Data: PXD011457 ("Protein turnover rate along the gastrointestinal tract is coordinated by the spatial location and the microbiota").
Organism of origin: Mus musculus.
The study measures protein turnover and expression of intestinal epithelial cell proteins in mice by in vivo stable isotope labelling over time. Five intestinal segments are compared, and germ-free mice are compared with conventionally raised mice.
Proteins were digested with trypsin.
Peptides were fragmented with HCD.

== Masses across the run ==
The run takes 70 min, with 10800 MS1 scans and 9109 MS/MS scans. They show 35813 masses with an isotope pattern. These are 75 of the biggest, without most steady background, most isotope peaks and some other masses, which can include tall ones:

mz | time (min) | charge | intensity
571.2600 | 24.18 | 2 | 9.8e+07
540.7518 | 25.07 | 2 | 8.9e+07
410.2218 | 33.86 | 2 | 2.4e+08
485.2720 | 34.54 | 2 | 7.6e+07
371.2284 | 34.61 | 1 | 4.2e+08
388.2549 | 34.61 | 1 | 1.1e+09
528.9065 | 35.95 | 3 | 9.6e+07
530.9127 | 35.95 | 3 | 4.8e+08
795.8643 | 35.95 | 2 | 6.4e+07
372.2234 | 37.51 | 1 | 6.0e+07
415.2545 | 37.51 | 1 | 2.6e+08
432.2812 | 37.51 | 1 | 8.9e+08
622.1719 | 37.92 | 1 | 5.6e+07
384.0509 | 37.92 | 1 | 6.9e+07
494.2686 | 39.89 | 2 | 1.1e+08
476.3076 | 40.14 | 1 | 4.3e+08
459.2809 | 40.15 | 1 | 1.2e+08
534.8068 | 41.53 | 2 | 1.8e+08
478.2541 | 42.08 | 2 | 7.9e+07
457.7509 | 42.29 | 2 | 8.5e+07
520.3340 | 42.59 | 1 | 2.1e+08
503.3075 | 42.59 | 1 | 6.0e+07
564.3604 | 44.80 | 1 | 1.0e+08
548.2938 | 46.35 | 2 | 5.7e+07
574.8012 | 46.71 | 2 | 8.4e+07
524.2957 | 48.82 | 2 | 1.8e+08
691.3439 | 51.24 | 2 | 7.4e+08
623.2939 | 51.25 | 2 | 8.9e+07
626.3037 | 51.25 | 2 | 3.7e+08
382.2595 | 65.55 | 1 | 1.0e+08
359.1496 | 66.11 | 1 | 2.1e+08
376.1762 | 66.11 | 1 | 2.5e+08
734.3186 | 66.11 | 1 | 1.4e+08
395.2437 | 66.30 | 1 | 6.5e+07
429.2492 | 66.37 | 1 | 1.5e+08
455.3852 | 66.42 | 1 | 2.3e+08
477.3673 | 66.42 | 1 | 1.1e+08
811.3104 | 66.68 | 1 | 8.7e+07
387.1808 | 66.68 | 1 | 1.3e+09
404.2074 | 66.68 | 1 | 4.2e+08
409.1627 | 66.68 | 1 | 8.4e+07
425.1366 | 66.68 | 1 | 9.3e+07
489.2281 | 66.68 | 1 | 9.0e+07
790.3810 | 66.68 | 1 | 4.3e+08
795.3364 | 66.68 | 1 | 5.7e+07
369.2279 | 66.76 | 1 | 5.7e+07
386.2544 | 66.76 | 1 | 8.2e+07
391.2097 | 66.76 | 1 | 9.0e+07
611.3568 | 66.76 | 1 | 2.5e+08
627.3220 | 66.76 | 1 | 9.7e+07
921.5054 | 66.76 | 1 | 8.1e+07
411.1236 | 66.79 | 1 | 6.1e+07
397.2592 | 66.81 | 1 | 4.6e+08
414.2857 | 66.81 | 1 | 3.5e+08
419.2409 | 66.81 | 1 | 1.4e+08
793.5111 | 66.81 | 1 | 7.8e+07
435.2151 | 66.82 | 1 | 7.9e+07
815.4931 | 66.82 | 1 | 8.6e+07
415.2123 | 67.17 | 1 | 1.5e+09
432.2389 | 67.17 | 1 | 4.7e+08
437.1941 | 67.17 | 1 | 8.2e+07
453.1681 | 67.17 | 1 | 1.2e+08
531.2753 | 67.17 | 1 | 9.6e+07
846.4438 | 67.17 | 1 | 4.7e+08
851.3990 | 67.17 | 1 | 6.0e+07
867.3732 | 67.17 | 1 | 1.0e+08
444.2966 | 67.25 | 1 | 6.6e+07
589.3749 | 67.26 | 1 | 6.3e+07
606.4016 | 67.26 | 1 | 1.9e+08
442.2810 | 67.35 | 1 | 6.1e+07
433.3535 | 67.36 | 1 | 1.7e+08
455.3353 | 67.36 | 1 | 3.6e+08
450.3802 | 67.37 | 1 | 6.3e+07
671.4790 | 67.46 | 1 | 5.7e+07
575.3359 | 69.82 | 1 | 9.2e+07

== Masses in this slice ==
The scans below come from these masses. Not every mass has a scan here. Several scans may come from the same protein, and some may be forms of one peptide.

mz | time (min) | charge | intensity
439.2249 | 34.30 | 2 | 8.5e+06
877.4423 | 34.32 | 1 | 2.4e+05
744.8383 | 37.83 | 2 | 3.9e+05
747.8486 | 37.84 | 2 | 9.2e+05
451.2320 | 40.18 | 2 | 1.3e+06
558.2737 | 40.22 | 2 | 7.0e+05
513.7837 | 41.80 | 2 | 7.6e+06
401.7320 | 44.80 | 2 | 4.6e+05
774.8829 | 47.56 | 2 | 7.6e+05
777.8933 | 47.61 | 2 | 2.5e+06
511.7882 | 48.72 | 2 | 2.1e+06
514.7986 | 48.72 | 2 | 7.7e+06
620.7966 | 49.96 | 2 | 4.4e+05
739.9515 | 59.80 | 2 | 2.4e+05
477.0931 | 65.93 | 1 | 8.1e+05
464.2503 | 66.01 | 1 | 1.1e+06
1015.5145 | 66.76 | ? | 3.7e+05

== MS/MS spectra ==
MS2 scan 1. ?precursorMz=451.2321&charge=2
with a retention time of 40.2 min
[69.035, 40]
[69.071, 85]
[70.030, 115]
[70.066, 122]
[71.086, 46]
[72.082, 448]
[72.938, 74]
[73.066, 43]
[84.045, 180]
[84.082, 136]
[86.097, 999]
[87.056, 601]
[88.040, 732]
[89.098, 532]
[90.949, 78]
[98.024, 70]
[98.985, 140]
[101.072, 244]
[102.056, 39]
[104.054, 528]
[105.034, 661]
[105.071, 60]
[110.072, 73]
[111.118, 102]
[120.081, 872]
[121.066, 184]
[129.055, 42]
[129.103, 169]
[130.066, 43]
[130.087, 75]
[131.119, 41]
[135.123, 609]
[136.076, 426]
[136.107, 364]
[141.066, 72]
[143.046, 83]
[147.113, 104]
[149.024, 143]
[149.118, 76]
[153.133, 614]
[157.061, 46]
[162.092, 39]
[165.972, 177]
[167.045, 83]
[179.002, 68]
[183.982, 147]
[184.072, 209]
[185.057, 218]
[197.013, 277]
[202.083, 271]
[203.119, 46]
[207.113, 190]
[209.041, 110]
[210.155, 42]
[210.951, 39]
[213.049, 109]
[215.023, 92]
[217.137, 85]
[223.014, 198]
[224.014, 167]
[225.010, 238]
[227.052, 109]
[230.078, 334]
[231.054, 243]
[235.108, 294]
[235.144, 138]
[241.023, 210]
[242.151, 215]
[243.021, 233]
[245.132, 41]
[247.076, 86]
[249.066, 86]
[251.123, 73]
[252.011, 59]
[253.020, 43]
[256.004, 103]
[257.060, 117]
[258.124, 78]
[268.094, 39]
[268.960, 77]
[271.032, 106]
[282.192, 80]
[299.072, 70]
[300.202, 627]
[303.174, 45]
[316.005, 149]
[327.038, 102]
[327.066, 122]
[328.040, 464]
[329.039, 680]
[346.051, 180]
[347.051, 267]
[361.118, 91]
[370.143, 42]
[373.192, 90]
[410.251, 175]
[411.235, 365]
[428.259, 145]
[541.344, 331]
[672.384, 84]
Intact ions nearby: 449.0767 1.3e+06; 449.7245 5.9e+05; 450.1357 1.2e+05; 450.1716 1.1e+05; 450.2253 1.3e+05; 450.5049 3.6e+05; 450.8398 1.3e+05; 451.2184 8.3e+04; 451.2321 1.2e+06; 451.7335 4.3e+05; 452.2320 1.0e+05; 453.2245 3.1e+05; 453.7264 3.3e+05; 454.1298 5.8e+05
Candidate: NDMLQFK(+6)
Reliability: 0.99
Peak annotations: 86.10 [imm. L/I], 120.08 [imm. F], 88.04 [imm. D], 300.20 [y2+], 153.13 [y1+], 135.12 [y1-H2O+], 87.06 [a1+], 104.05 [imm. M], 411.24 [y3-NH3+], 136.11 [y1-NH3+], 230.08 [b2+], 541.34 [y4+], 202.08 [a2+], 101.07 [imm. Q], 84.05 [imm. Q-NH3], 410.25 [y3-H2O+], 428.26 [y3+], 213.05 [b2-NH3+], 361.12 [b3+], 373.19 [int MLQ], 672.38 [y5+], 282.19 [y2-H2O+]

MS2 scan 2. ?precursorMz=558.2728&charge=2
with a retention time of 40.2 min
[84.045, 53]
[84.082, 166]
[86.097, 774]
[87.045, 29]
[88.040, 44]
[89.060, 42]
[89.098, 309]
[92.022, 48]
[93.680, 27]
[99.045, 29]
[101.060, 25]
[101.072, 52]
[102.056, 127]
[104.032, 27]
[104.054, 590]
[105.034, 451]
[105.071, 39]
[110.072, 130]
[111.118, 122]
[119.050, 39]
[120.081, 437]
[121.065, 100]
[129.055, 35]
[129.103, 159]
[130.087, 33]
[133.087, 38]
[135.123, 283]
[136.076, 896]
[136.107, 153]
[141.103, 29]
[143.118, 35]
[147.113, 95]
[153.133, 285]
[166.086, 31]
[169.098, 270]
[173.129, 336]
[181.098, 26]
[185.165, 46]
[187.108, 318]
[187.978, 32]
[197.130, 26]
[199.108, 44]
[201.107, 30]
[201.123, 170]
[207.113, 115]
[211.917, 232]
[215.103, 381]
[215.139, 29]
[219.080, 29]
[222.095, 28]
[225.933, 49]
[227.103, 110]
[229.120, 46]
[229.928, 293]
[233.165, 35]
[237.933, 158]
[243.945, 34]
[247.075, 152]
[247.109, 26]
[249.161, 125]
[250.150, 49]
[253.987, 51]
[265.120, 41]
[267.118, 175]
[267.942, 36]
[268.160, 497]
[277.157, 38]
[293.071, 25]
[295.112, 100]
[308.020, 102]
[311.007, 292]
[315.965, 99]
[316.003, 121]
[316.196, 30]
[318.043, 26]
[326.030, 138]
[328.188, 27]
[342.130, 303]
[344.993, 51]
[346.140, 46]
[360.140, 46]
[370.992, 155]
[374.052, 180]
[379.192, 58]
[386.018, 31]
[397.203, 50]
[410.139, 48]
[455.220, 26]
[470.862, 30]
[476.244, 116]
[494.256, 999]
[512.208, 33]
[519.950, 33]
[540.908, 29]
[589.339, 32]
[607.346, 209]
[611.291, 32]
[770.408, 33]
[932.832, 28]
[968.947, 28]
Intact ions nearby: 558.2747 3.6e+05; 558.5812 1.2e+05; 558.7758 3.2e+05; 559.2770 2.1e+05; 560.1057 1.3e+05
Candidate: VDMYLPEDK(+6)
Reliability: 0.99
Peak annotations: 494.26 [y4+], 136.08 [imm. Y], 86.10 [imm. L/I], 104.05 [imm. M], 268.16 [y2+], 215.10 [b2+], 187.11 [a2+], 342.13 [int PED], 153.13 [y1+], 135.12 [y1-H2O+], 607.35 [y5+], 267.12 [int MY-CO], 136.11 [y1-NH3+], 247.08 [int DM], 102.06 [imm. E], 249.16 [int YL-CO], 476.24 [y4-H2O+], 227.10 [int PE], 295.11 [int MY], 379.19 [y3-H2O+], 84.05 [imm. E-H2O], 397.20 [y3+], 250.15 [y2-H2O+], 410.14 [int DMY], 346.14 [b3+], 88.04 [imm. D], 199.11 [int PE-CO], 277.16 [int YL], 770.41 [y6+], 219.08 [int DM-CO]

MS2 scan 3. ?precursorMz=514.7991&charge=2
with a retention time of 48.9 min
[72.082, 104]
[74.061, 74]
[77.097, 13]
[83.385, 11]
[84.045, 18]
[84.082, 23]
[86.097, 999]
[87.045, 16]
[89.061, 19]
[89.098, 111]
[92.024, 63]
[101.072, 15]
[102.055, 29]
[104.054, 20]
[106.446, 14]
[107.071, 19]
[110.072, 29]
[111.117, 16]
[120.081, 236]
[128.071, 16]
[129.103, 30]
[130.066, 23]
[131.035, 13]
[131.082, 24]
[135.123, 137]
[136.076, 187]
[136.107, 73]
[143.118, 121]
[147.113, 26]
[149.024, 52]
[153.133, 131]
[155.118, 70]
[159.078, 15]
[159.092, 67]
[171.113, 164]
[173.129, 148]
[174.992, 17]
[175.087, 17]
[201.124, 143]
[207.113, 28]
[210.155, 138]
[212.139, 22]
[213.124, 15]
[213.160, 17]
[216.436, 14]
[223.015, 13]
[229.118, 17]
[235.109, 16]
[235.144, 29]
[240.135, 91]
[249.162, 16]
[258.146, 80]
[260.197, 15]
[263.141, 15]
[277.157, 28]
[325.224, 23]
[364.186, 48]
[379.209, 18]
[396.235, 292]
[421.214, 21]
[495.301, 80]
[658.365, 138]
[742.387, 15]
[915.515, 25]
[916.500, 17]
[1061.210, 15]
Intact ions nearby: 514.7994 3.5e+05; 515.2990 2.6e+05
Candidate: LGSIYVWGK(+6)
Reliability: 0.99
Peak annotations: 86.10 [imm. L/I], 396.24 [y3+], 136.08 [imm. Y], 171.11 [b2+], 173.13 [int SI-CO], 201.12 [int SI], 658.37 [y5+], 210.16 [y2+], 135.12 [y1-H2O+], 153.13 [y1+], 143.12 [a2+], 72.08 [imm. V], 240.14 [b3-H2O+], 258.15 [b3+], 495.30 [y4+], 136.11 [y1-NH3+], 159.09 [imm. W], 364.19 [int SIY], 235.14 [int YV-CO], 277.16 [int IY], 379.21 [y3-NH3+], 249.16 [int IY-CO], 263.14 [int YV]

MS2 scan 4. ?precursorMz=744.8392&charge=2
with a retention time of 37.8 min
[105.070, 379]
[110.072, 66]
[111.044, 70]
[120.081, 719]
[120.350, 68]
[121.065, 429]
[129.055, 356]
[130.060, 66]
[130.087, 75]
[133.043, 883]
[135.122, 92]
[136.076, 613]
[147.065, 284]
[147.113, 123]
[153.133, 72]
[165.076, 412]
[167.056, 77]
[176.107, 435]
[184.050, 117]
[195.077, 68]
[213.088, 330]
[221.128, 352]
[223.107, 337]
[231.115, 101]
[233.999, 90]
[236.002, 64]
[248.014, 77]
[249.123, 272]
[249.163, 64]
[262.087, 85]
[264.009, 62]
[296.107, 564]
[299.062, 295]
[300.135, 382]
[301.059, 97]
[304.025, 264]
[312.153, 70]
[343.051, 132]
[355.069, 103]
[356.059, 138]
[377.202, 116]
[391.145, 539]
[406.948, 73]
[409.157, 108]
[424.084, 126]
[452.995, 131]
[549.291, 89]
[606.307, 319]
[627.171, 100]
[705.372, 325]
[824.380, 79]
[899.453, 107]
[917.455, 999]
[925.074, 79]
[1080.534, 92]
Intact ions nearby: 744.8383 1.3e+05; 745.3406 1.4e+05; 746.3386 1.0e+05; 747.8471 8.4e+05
Candidate: FTC(cam)YPDVGTATEK
Reliability: 0.99
Peak annotations: 917.46 [y9+], 133.04 [imm. C(cam)], 120.08 [imm. F], 136.08 [imm. Y], 391.15 [b3-H2O+], 221.13 [a2+], 705.37 [y7+], 606.31 [y6+], 249.12 [b2+], 147.11 [y1+], 377.20 [y3+], 409.16 [b3+], 899.45 [y9-H2O+], 231.12 [b2-H2O+], 1080.53 [y10+], 549.29 [y5+], 130.09 [y1-NH3+], 312.15 [int PDV]

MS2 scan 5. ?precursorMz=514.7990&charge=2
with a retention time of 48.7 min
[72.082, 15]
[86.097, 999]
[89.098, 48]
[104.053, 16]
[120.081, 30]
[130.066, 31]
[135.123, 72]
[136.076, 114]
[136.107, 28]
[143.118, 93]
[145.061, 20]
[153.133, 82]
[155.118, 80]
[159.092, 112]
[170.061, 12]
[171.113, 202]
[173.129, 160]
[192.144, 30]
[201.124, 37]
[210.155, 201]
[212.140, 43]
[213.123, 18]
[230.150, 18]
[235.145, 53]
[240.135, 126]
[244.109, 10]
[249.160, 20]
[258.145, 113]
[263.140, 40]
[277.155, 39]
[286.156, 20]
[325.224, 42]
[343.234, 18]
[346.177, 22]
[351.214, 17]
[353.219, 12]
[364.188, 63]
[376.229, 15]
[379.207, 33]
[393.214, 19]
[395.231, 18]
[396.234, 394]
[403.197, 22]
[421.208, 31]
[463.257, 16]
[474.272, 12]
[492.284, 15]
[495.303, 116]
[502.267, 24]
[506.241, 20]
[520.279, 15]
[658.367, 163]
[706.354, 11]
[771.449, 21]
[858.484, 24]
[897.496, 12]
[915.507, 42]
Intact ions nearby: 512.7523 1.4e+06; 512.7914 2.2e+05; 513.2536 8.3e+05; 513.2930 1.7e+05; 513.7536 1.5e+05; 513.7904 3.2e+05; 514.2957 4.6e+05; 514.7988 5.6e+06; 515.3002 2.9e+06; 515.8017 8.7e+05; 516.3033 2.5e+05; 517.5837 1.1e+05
The same precursor as scan 3 and at about the same time. Recurring here: scan 3's b2+, b3+, y1+, y2+, y3+, y4+ and y5+.
Candidate: LGSIYVWGK(+6)
Reliability: 0.99
Peak annotations: 86.10 [imm. L/I], 396.23 [y3+], 171.11 [b2+], 210.16 [y2+], 658.37 [y5+], 173.13 [int SI-CO], 240.14 [b3-H2O+], 495.30 [y4+], 136.08 [imm. Y], 258.15 [b3+], 159.09 [imm. W], 143.12 [a2+], 153.13 [y1+], 135.12 [y1-H2O+], 364.19 [int SIY], 235.15 [int YV-CO], 915.51 [y8+], 263.14 [int YV], 277.16 [int IY], 201.12 [int SI], 379.21 [y3-NH3+], 421.21 [int GSIY], 192.14 [y2-H2O+], 136.11 [y1-NH3+], 858.48 [y7+], 346.18 [int SIY-H2O], 771.45 [y6+], 145.06 [int GS], 506.24 [int YVWG], 286.16 [int VW], 249.16 [int IY-CO], 230.15 [a3+], 463.26 [int SIYV], 72.08 [imm. V], 353.22 [b4-H2O+], 897.50 [y8-H2O+], 244.11 [int WG]

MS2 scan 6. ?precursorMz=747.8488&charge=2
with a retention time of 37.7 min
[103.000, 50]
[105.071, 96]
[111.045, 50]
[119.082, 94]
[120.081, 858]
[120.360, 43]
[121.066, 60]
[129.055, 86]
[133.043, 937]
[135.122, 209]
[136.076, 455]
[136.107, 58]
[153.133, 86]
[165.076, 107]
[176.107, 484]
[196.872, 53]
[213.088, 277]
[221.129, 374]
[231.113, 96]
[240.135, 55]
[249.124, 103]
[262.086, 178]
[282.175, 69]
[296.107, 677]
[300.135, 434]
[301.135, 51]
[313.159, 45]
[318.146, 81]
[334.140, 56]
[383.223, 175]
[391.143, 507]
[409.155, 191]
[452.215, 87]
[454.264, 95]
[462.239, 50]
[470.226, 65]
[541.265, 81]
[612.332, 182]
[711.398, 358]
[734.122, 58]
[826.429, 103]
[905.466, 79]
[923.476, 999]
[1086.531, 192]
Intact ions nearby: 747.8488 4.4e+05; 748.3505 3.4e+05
Compared with scan 4, the neutral mass is about 6.02 Da heavier. Shared peaks include scan 4's b2+ and b3+. Shifted by that mass: scan 4's y1+ to 153.13, y3+ to 383.22, y6+ to 612.33, y7+ to 711.40, y9+ to 923.48.
Candidate: FTC(cam)YPDVGTATEK(+6)
Reliability: 0.99
Peak annotations: 923.48 [y9+], 133.04 [imm. C(cam)], 120.08 [imm. F], 391.14 [b3-H2O+], 136.08 [imm. Y], 221.13 [a2+], 711.40 [y7+], 213.09 [int PD], 135.12 [y1-H2O+], 1086.53 [y10+], 409.16 [b3+], 612.33 [y6+], 262.09 [int TC(cam)], 383.22 [y3+], 249.12 [b2+], 826.43 [y8+], 231.11 [b2-H2O+], 454.26 [y4+], 153.13 [y1+], 541.27 [int PDVGTA], 905.47 [y9-H2O+], 282.18 [y2+], 470.23 [int PDVGT], 136.11 [y1-NH3+], 462.24 [y9++]

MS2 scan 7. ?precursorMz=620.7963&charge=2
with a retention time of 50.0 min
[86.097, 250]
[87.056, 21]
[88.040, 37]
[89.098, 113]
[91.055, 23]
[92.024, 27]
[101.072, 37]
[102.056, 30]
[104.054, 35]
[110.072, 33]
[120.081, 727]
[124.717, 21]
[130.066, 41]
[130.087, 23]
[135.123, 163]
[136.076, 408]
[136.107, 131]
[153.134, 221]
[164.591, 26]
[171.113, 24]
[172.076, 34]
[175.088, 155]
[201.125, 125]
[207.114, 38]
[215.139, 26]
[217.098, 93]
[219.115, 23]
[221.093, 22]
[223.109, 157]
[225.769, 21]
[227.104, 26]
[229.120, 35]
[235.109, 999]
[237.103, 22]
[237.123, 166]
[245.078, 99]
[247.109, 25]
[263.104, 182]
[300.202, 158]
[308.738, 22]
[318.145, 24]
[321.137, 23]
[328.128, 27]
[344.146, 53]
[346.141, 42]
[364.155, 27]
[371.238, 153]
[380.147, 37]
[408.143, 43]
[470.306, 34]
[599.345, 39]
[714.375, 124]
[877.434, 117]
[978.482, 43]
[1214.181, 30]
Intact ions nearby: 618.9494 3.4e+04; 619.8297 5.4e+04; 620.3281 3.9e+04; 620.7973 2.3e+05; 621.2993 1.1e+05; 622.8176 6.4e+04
Candidate: DFTYDEVAFK(+6)
Reliability: 0.99
Peak annotations: 235.11 [a2+], 120.08 [imm. F], 136.08 [imm. Y], 153.13 [y1+], 263.10 [b2+], 135.12 [y1-H2O+], 300.20 [y2+], 371.24 [y3+], 136.11 [y1-NH3+], 201.13 [int EV-CO], 714.38 [y6+], 877.43 [y7+], 245.08 [int DE], 344.15 [int DEV], 978.48 [y8+], 408.14 [int YDE], 346.14 [b3-H2O+], 599.35 [y5+], 88.04 [a1+], 380.15 [int TYD], 229.12 [int EV], 470.31 [y4+], 102.06 [imm. E], 364.16 [b3+], 171.11 [int VA]

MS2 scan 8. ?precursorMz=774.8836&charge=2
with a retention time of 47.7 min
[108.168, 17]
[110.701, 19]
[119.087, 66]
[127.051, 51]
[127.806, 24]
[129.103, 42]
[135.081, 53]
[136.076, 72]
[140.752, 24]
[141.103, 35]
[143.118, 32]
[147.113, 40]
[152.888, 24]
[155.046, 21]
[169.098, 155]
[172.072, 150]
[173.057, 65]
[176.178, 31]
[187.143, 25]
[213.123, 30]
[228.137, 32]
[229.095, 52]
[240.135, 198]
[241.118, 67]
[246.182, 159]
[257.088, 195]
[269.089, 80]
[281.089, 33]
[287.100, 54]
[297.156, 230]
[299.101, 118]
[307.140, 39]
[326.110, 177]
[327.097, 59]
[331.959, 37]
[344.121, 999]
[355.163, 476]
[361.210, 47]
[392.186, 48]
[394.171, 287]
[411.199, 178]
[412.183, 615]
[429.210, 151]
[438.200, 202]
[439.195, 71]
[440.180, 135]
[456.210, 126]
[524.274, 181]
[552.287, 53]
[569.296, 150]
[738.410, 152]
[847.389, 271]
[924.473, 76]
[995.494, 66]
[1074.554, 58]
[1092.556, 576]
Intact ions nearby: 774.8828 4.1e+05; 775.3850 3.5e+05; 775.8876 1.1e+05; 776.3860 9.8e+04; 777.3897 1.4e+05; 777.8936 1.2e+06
Candidate: DGNGIPAADTLYDVK
Reliability: 0.99
Peak annotations: 344.12 [b4+], 1092.56 [y10+], 355.16 [int PAAD], 240.14 [int PAA], 524.27 [y4+], 326.11 [b4-H2O+], 246.18 [y2+], 169.10 [int PA], 738.41 [y6+], 172.07 [int GN], 569.30 [int PAADTL], 440.18 [b5-NH3+], 456.21 [int PAADT], 269.09 [b3-H2O+], 924.47 [y8+], 136.08 [imm. Y], 439.20 [b5-H2O+], 173.06 [b2+], 327.10 [b4-NH3+], 1074.55 [y10-H2O+], 287.10 [b3+], 229.10 [int GNG], 392.19 [int LYD], 361.21 [y3+], 129.10 [y1-H2O+], 147.11 [y1+], 141.10 [int PA-CO], 155.05 [b2-H2O+]

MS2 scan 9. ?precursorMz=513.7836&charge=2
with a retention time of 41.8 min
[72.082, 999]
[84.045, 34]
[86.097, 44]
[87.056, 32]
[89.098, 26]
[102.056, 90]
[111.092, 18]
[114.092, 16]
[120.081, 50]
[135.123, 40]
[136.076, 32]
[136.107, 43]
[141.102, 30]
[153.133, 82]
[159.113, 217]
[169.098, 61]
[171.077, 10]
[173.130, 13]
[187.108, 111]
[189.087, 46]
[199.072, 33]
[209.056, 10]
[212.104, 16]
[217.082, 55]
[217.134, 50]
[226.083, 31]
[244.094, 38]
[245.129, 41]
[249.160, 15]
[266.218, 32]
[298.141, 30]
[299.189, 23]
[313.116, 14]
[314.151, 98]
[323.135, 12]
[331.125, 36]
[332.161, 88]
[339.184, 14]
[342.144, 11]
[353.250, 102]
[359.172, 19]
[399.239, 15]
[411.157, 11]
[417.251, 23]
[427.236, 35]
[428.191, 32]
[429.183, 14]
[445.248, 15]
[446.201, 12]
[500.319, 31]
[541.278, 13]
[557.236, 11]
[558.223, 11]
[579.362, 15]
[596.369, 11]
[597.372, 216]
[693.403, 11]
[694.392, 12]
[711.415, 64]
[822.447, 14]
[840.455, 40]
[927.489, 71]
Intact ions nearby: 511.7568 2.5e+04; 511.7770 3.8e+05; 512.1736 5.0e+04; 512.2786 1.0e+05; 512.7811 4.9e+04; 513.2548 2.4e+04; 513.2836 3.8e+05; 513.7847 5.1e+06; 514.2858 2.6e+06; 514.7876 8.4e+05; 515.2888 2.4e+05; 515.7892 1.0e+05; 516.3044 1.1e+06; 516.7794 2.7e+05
Candidate: VSENPFSIK(+6)
Reliability: 0.99
Peak annotations: 72.08 [imm. V], 159.11 [a2+], 597.37 [y5+], 187.11 [b2+], 353.25 [y3+], 314.15 [int PFS-H2O], 102.06 [imm. E], 332.16 [int PFS], 153.13 [y1+], 927.49 [y8+], 711.42 [y6+], 169.10 [b2-H2O+], 217.08 [int SE], 217.13 [int PF-CO], 120.08 [imm. F], 189.09 [int SE-CO], 86.10 [imm. L/I], 136.11 [y1-NH3+], 245.13 [int PF], 840.46 [y7+], 135.12 [y1-H2O+], 244.09 [int EN], 331.13 [int SEN], 84.05 [imm. E-H2O], 199.07 [int SE-H2O], 87.06 [imm. N], 266.22 [y2+], 226.08 [int EN-H2O], 500.32 [y4+], 298.14 [b3-H2O+], 299.19 [y5++], 359.17 [int NPF], 212.10 [int NP], 445.25 [int PFSI], 579.36 [y5-H2O+], 313.12 [int SEN-H2O], 822.45 [y7-H2O+], 694.39 [y6-NH3+], 693.40 [y6-H2O+]

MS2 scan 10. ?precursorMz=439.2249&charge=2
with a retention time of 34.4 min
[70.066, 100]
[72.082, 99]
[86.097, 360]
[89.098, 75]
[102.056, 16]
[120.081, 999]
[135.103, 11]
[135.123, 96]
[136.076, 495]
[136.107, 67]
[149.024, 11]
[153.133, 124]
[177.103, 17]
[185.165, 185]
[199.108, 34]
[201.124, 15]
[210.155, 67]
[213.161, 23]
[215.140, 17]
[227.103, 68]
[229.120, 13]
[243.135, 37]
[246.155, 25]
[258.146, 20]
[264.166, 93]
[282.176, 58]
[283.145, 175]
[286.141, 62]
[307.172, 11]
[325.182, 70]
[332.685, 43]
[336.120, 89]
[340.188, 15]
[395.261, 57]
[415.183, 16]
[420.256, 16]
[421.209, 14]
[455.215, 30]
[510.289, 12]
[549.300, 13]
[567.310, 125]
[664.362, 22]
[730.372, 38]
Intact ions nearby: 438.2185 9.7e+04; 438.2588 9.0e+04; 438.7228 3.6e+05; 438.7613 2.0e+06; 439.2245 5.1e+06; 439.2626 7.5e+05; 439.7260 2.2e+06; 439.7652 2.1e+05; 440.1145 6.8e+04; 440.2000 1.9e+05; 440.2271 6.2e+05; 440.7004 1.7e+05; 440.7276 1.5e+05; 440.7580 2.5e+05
Candidate: FYGDLEK(+6)
Reliability: 0.99
Peak annotations: 120.08 [imm. F], 136.08 [imm. Y], 86.10 [imm. L/I], 283.15 [a2+], 567.31 [y5+], 153.13 [y1+], 135.12 [y1-H2O+], 264.17 [y2-H2O+], 336.12 [int YGD], 136.11 [y1-NH3+], 286.14 [int GDL], 282.18 [y2+], 395.26 [y3+], 730.37 [y6+], 243.14 [int LE], 215.14 [int LE-CO], 102.06 [imm. E], 415.18 [int GDLE], 201.12 [int DL-CO], 229.12 [int DL], 549.30 [y5-H2O+], 510.29 [y4+]

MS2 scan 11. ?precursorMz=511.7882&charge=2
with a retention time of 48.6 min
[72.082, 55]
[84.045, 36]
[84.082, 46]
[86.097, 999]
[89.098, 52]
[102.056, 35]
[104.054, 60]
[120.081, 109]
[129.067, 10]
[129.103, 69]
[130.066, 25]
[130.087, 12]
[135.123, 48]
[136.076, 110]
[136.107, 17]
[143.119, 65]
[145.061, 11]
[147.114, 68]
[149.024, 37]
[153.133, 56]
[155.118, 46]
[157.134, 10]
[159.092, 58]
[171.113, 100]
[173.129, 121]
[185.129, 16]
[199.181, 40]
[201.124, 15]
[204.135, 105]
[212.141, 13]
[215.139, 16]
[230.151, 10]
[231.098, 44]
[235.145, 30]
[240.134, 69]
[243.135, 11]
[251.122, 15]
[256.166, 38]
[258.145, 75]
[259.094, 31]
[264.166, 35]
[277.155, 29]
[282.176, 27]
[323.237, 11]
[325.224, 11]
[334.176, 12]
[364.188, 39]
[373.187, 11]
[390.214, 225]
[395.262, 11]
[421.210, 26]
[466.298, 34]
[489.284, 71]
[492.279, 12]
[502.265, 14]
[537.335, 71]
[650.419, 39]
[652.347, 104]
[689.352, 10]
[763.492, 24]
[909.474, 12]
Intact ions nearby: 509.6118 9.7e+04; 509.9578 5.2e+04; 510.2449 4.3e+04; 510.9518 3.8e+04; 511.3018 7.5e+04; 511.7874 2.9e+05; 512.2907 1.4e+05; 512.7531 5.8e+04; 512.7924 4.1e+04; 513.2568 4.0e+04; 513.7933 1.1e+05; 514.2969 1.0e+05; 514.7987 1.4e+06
Relative to scan 5, this peptide measures about 6.02 Da lighter. Recurring here: that scan's b2+ and b3+. Moved by the same mass: scan 5's y1+ to 147.11, y2+ to 204.14, y3+ to 390.21, y4+ to 489.28, y5+ to 652.35.
Candidate: LGSIYVWGK
Reliability: 0.99
Peak annotations: 86.10 [imm. L/I], 390.21 [y3+], 173.13 [int SI-CO], 136.08 [imm. Y], 204.14 [y2+], 652.35 [y5+], 171.11 [b2+], 258.15 [b3+], 489.28 [y4+], 129.10 [y1-H2O+], 240.13 [b3-H2O+], 147.11 [y1+], 143.12 [a2+], 159.09 [imm. W], 72.08 [imm. V], 84.08 [imm. K-NH3], 364.19 [int SIY], 277.16 [int IY], 421.21 [int GSIY], 201.12 [int SI], 130.09 [y1-NH3+], 145.06 [int GS], 373.19 [y3-NH3+], 230.15 [a3+]

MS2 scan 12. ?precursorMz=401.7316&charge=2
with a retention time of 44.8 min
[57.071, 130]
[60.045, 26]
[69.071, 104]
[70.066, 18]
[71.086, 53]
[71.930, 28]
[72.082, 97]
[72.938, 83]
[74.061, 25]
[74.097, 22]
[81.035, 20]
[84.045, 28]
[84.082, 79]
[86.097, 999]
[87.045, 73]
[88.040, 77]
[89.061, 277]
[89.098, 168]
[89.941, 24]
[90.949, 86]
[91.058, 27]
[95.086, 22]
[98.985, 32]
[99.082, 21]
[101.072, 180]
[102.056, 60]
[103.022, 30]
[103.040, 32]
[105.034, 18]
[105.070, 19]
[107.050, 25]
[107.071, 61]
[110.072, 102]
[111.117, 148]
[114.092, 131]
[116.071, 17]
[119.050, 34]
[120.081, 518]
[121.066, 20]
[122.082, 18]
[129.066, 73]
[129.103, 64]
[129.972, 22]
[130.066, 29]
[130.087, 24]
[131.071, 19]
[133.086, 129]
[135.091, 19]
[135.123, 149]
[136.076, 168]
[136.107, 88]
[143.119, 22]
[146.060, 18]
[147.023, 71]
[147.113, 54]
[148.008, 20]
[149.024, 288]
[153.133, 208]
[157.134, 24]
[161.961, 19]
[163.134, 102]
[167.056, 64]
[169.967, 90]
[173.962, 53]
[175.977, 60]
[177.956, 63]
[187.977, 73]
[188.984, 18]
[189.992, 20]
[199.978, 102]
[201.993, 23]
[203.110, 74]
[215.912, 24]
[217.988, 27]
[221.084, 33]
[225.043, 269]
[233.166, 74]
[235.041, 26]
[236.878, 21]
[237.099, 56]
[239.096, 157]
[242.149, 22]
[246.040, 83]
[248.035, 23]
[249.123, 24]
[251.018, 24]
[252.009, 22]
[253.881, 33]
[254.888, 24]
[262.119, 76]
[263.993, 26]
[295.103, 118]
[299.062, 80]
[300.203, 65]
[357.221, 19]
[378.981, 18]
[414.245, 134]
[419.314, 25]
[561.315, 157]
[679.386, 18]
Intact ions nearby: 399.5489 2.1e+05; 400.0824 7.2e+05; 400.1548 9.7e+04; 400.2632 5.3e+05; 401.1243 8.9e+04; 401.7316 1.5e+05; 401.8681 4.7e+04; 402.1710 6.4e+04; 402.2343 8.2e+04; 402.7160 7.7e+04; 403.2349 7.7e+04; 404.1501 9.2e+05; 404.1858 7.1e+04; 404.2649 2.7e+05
Candidate: GAIFGGFK(+6)
Reliability: 0.80
Peak annotations: 86.10 [imm. L/I], 120.08 [imm. F], 153.13 [y1+], 101.07 [a2+], 561.32 [y5+], 135.12 [y1-H2O+], 414.25 [y4+], 136.11 [y1-NH3+], 262.12 [int FGG], 129.07 [b2+], 300.20 [y2+], 242.15 [b3+], 357.22 [y3+]

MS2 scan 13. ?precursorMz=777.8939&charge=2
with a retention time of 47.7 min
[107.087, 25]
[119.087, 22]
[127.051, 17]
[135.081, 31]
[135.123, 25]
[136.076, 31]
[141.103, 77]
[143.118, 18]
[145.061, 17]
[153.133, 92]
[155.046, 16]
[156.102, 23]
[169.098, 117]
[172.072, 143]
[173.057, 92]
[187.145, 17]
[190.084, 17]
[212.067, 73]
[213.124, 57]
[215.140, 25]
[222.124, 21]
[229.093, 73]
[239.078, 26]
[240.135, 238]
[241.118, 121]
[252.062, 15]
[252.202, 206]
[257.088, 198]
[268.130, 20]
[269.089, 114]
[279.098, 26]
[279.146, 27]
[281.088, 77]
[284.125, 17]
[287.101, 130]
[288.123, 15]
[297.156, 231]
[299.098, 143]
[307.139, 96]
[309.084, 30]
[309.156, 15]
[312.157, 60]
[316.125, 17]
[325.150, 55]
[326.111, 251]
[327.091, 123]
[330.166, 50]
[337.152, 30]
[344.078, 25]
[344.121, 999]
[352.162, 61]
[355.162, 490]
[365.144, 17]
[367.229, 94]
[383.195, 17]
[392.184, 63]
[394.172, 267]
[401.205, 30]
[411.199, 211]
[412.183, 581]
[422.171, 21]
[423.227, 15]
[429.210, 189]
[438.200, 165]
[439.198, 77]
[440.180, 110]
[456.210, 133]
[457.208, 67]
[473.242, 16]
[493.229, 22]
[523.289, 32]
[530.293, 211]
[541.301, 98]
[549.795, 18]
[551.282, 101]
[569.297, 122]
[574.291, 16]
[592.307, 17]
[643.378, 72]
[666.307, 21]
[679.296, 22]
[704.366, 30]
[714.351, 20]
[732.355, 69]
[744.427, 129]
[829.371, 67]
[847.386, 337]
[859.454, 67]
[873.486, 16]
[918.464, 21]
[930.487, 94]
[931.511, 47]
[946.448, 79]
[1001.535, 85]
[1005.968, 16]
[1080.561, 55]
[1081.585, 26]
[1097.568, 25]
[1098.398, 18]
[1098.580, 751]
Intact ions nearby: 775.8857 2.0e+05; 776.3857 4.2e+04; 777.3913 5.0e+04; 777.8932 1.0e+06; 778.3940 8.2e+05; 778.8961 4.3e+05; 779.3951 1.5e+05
Compared with scan 8, the neutral mass is about 6.02 Da heavier. Recurring here: that scan's b2+, b3+ and b4+. Moved by the same mass: scan 8's y1+ to 153.13, y2+ to 252.20, y3+ to 367.23, y4+ to 530.29, y6+ to 744.43.
Candidate: DGNGIPAADTLYDVK(+6)
Reliability: 0.99
Peak annotations: 344.12 [b4+], 1098.58 [y10+], 355.16 [int PAAD], 326.11 [b4-H2O+], 240.14 [int PAA], 530.29 [y4+], 252.20 [y2+], 429.21 [a5+], 172.07 [int GN], 456.21 [int PAADT], 287.10 [b3+], 744.43 [y6+], 327.09 [b4-NH3+], 569.30 [int PAADTL], 169.10 [int PA], 269.09 [b3-H2O+], 440.18 [b5-NH3+], 930.49 [y8+], 367.23 [y3+], 173.06 [b2+], 153.13 [y1+], 1001.54 [y9+], 439.20 [b5-H2O+], 141.10 [int PA-CO], 229.09 [int GNG], 643.38 [y5+], 457.21 [b5+], 859.45 [y7+], 392.18 [int LYD], 312.16 [int DTL-H2O], 1080.56 [y10-H2O+], 330.17 [int DTL], 136.08 [imm. Y], 401.21 [int ADTL], 279.10 [int YD], 135.12 [y1-H2O+], 215.14 [int TL], 493.23 [int DTLY], 549.80 [y10++], 316.13 [a4+], 145.06 [a2+], 187.15 [int TL-CO], 155.05 [b2-H2O+]

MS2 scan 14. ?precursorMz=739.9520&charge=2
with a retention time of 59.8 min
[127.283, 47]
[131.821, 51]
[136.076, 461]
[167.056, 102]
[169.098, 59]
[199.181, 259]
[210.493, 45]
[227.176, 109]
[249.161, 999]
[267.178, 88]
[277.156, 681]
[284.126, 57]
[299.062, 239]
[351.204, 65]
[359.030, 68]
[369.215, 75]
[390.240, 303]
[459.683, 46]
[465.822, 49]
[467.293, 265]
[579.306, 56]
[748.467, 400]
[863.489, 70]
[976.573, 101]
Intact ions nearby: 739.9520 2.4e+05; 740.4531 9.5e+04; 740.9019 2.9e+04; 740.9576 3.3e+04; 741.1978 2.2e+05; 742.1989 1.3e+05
Candidate: YIIILDPAISINK(+6)
Reliability: 0.99
Peak annotations: 249.16 [a2+], 277.16 [b2+], 136.08 [imm. Y], 748.47 [y7+], 390.24 [b3+], 467.29 [y4+], 199.18 [int II-CO], 227.18 [int II], 976.57 [y9+], 267.18 [y2+], 369.22 [int PAIS], 863.49 [y8+], 169.10 [int PA], 284.13 [int DPA]

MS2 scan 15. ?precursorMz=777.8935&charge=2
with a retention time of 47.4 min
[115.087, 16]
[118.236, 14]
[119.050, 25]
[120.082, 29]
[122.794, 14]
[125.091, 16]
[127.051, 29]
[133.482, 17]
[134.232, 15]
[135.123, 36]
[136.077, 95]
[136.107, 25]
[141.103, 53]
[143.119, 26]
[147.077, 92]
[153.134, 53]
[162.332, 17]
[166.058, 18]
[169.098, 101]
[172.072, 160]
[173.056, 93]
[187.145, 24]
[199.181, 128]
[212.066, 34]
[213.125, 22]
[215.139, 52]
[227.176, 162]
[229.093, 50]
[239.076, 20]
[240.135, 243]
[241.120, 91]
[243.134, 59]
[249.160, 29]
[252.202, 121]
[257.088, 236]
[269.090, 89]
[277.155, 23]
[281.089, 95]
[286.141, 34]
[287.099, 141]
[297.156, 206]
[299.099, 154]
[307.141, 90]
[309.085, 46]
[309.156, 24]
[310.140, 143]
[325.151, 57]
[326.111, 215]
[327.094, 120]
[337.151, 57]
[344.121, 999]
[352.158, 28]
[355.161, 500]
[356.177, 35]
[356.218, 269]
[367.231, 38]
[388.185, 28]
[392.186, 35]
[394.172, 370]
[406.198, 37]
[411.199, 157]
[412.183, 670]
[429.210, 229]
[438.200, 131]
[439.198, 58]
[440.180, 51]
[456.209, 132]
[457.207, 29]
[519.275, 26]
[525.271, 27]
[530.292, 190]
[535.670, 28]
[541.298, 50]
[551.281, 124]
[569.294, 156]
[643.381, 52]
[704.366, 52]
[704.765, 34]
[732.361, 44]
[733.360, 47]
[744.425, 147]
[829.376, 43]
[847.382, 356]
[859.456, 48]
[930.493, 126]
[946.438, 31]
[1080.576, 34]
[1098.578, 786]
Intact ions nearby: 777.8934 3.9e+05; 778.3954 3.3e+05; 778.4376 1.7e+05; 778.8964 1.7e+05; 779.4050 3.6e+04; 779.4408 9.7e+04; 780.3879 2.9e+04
The same precursor as scan 13 and at about the same time. Recurring here: scan 13's y2+, y3+, y4+, y5+, y6+, y7+, y8+ and y10+.
Candidate: DGNGIPAADTLYDVK(+6)
Reliability: 0.99
Peak annotations: 344.12 [b4+], 1098.58 [y10+], 355.16 [int PAAD], 240.14 [int PAA], 429.21 [a5+], 326.11 [b4-H2O+], 530.29 [y4+], 569.29 [int PAADTL], 744.43 [y6+], 287.10 [b3+], 456.21 [int PAADT], 930.49 [y8+], 252.20 [y2+], 327.09 [b4-NH3+], 136.08 [imm. Y], 173.06 [b2+], 269.09 [b3-H2O+], 439.20 [b5-H2O+], 153.13 [y1+], 643.38 [y5+], 440.18 [b5-NH3+], 229.09 [int GNG], 859.46 [y7+], 367.23 [y3+], 135.12 [y1-H2O+], 1080.58 [y10-H2O+], 457.21 [b5+], 136.11 [y1-NH3+]

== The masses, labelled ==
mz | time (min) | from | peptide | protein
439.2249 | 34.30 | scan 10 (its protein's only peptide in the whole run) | FYGDLEK(+6) | Calr (rests on one peptide)
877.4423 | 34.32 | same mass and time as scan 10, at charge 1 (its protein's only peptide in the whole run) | FYGDLEK(+6) | Calr (rests on one peptide)
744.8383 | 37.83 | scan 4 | FTC(cam)YPDVGTATEK | Sis
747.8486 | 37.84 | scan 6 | FTC(cam)YPDVGTATEK(+6) | Sis
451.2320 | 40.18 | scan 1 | NDMLQFK(+6) | Sis
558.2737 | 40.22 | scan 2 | VDMYLPEDK(+6) | Sis
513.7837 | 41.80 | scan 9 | VSENPFSIK(+6) | Sis
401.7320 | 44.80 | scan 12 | GAIFGGFK(+6) (uncertain) | Adh1, if the peptide is right
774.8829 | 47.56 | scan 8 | DGNGIPAADTLYDVK | Sis
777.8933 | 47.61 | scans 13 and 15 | DGNGIPAADTLYDVK(+6) | Sis
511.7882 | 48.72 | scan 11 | LGSIYVWGK | Sis
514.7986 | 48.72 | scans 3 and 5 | LGSIYVWGK(+6) | Sis
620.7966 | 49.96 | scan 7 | DFTYDEVAFK(+6) | Sis
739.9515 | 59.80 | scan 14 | YIIILDPAISINK(+6) | Sis
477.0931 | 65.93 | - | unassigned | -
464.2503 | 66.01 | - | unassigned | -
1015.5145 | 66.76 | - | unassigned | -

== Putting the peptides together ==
- Scans 1, 2, 3, 4, 5, 6, 7, 8, 9, 11, 13, 14 and 15: 8 peptides of Sucrase-isomaltase, intestinal (Sis, F8VQM5). These scans cover residues 169-192, 387-396, 412-424, 768-776, 932-944, 1018-1024 and 1760-1768 of its 1818 residues.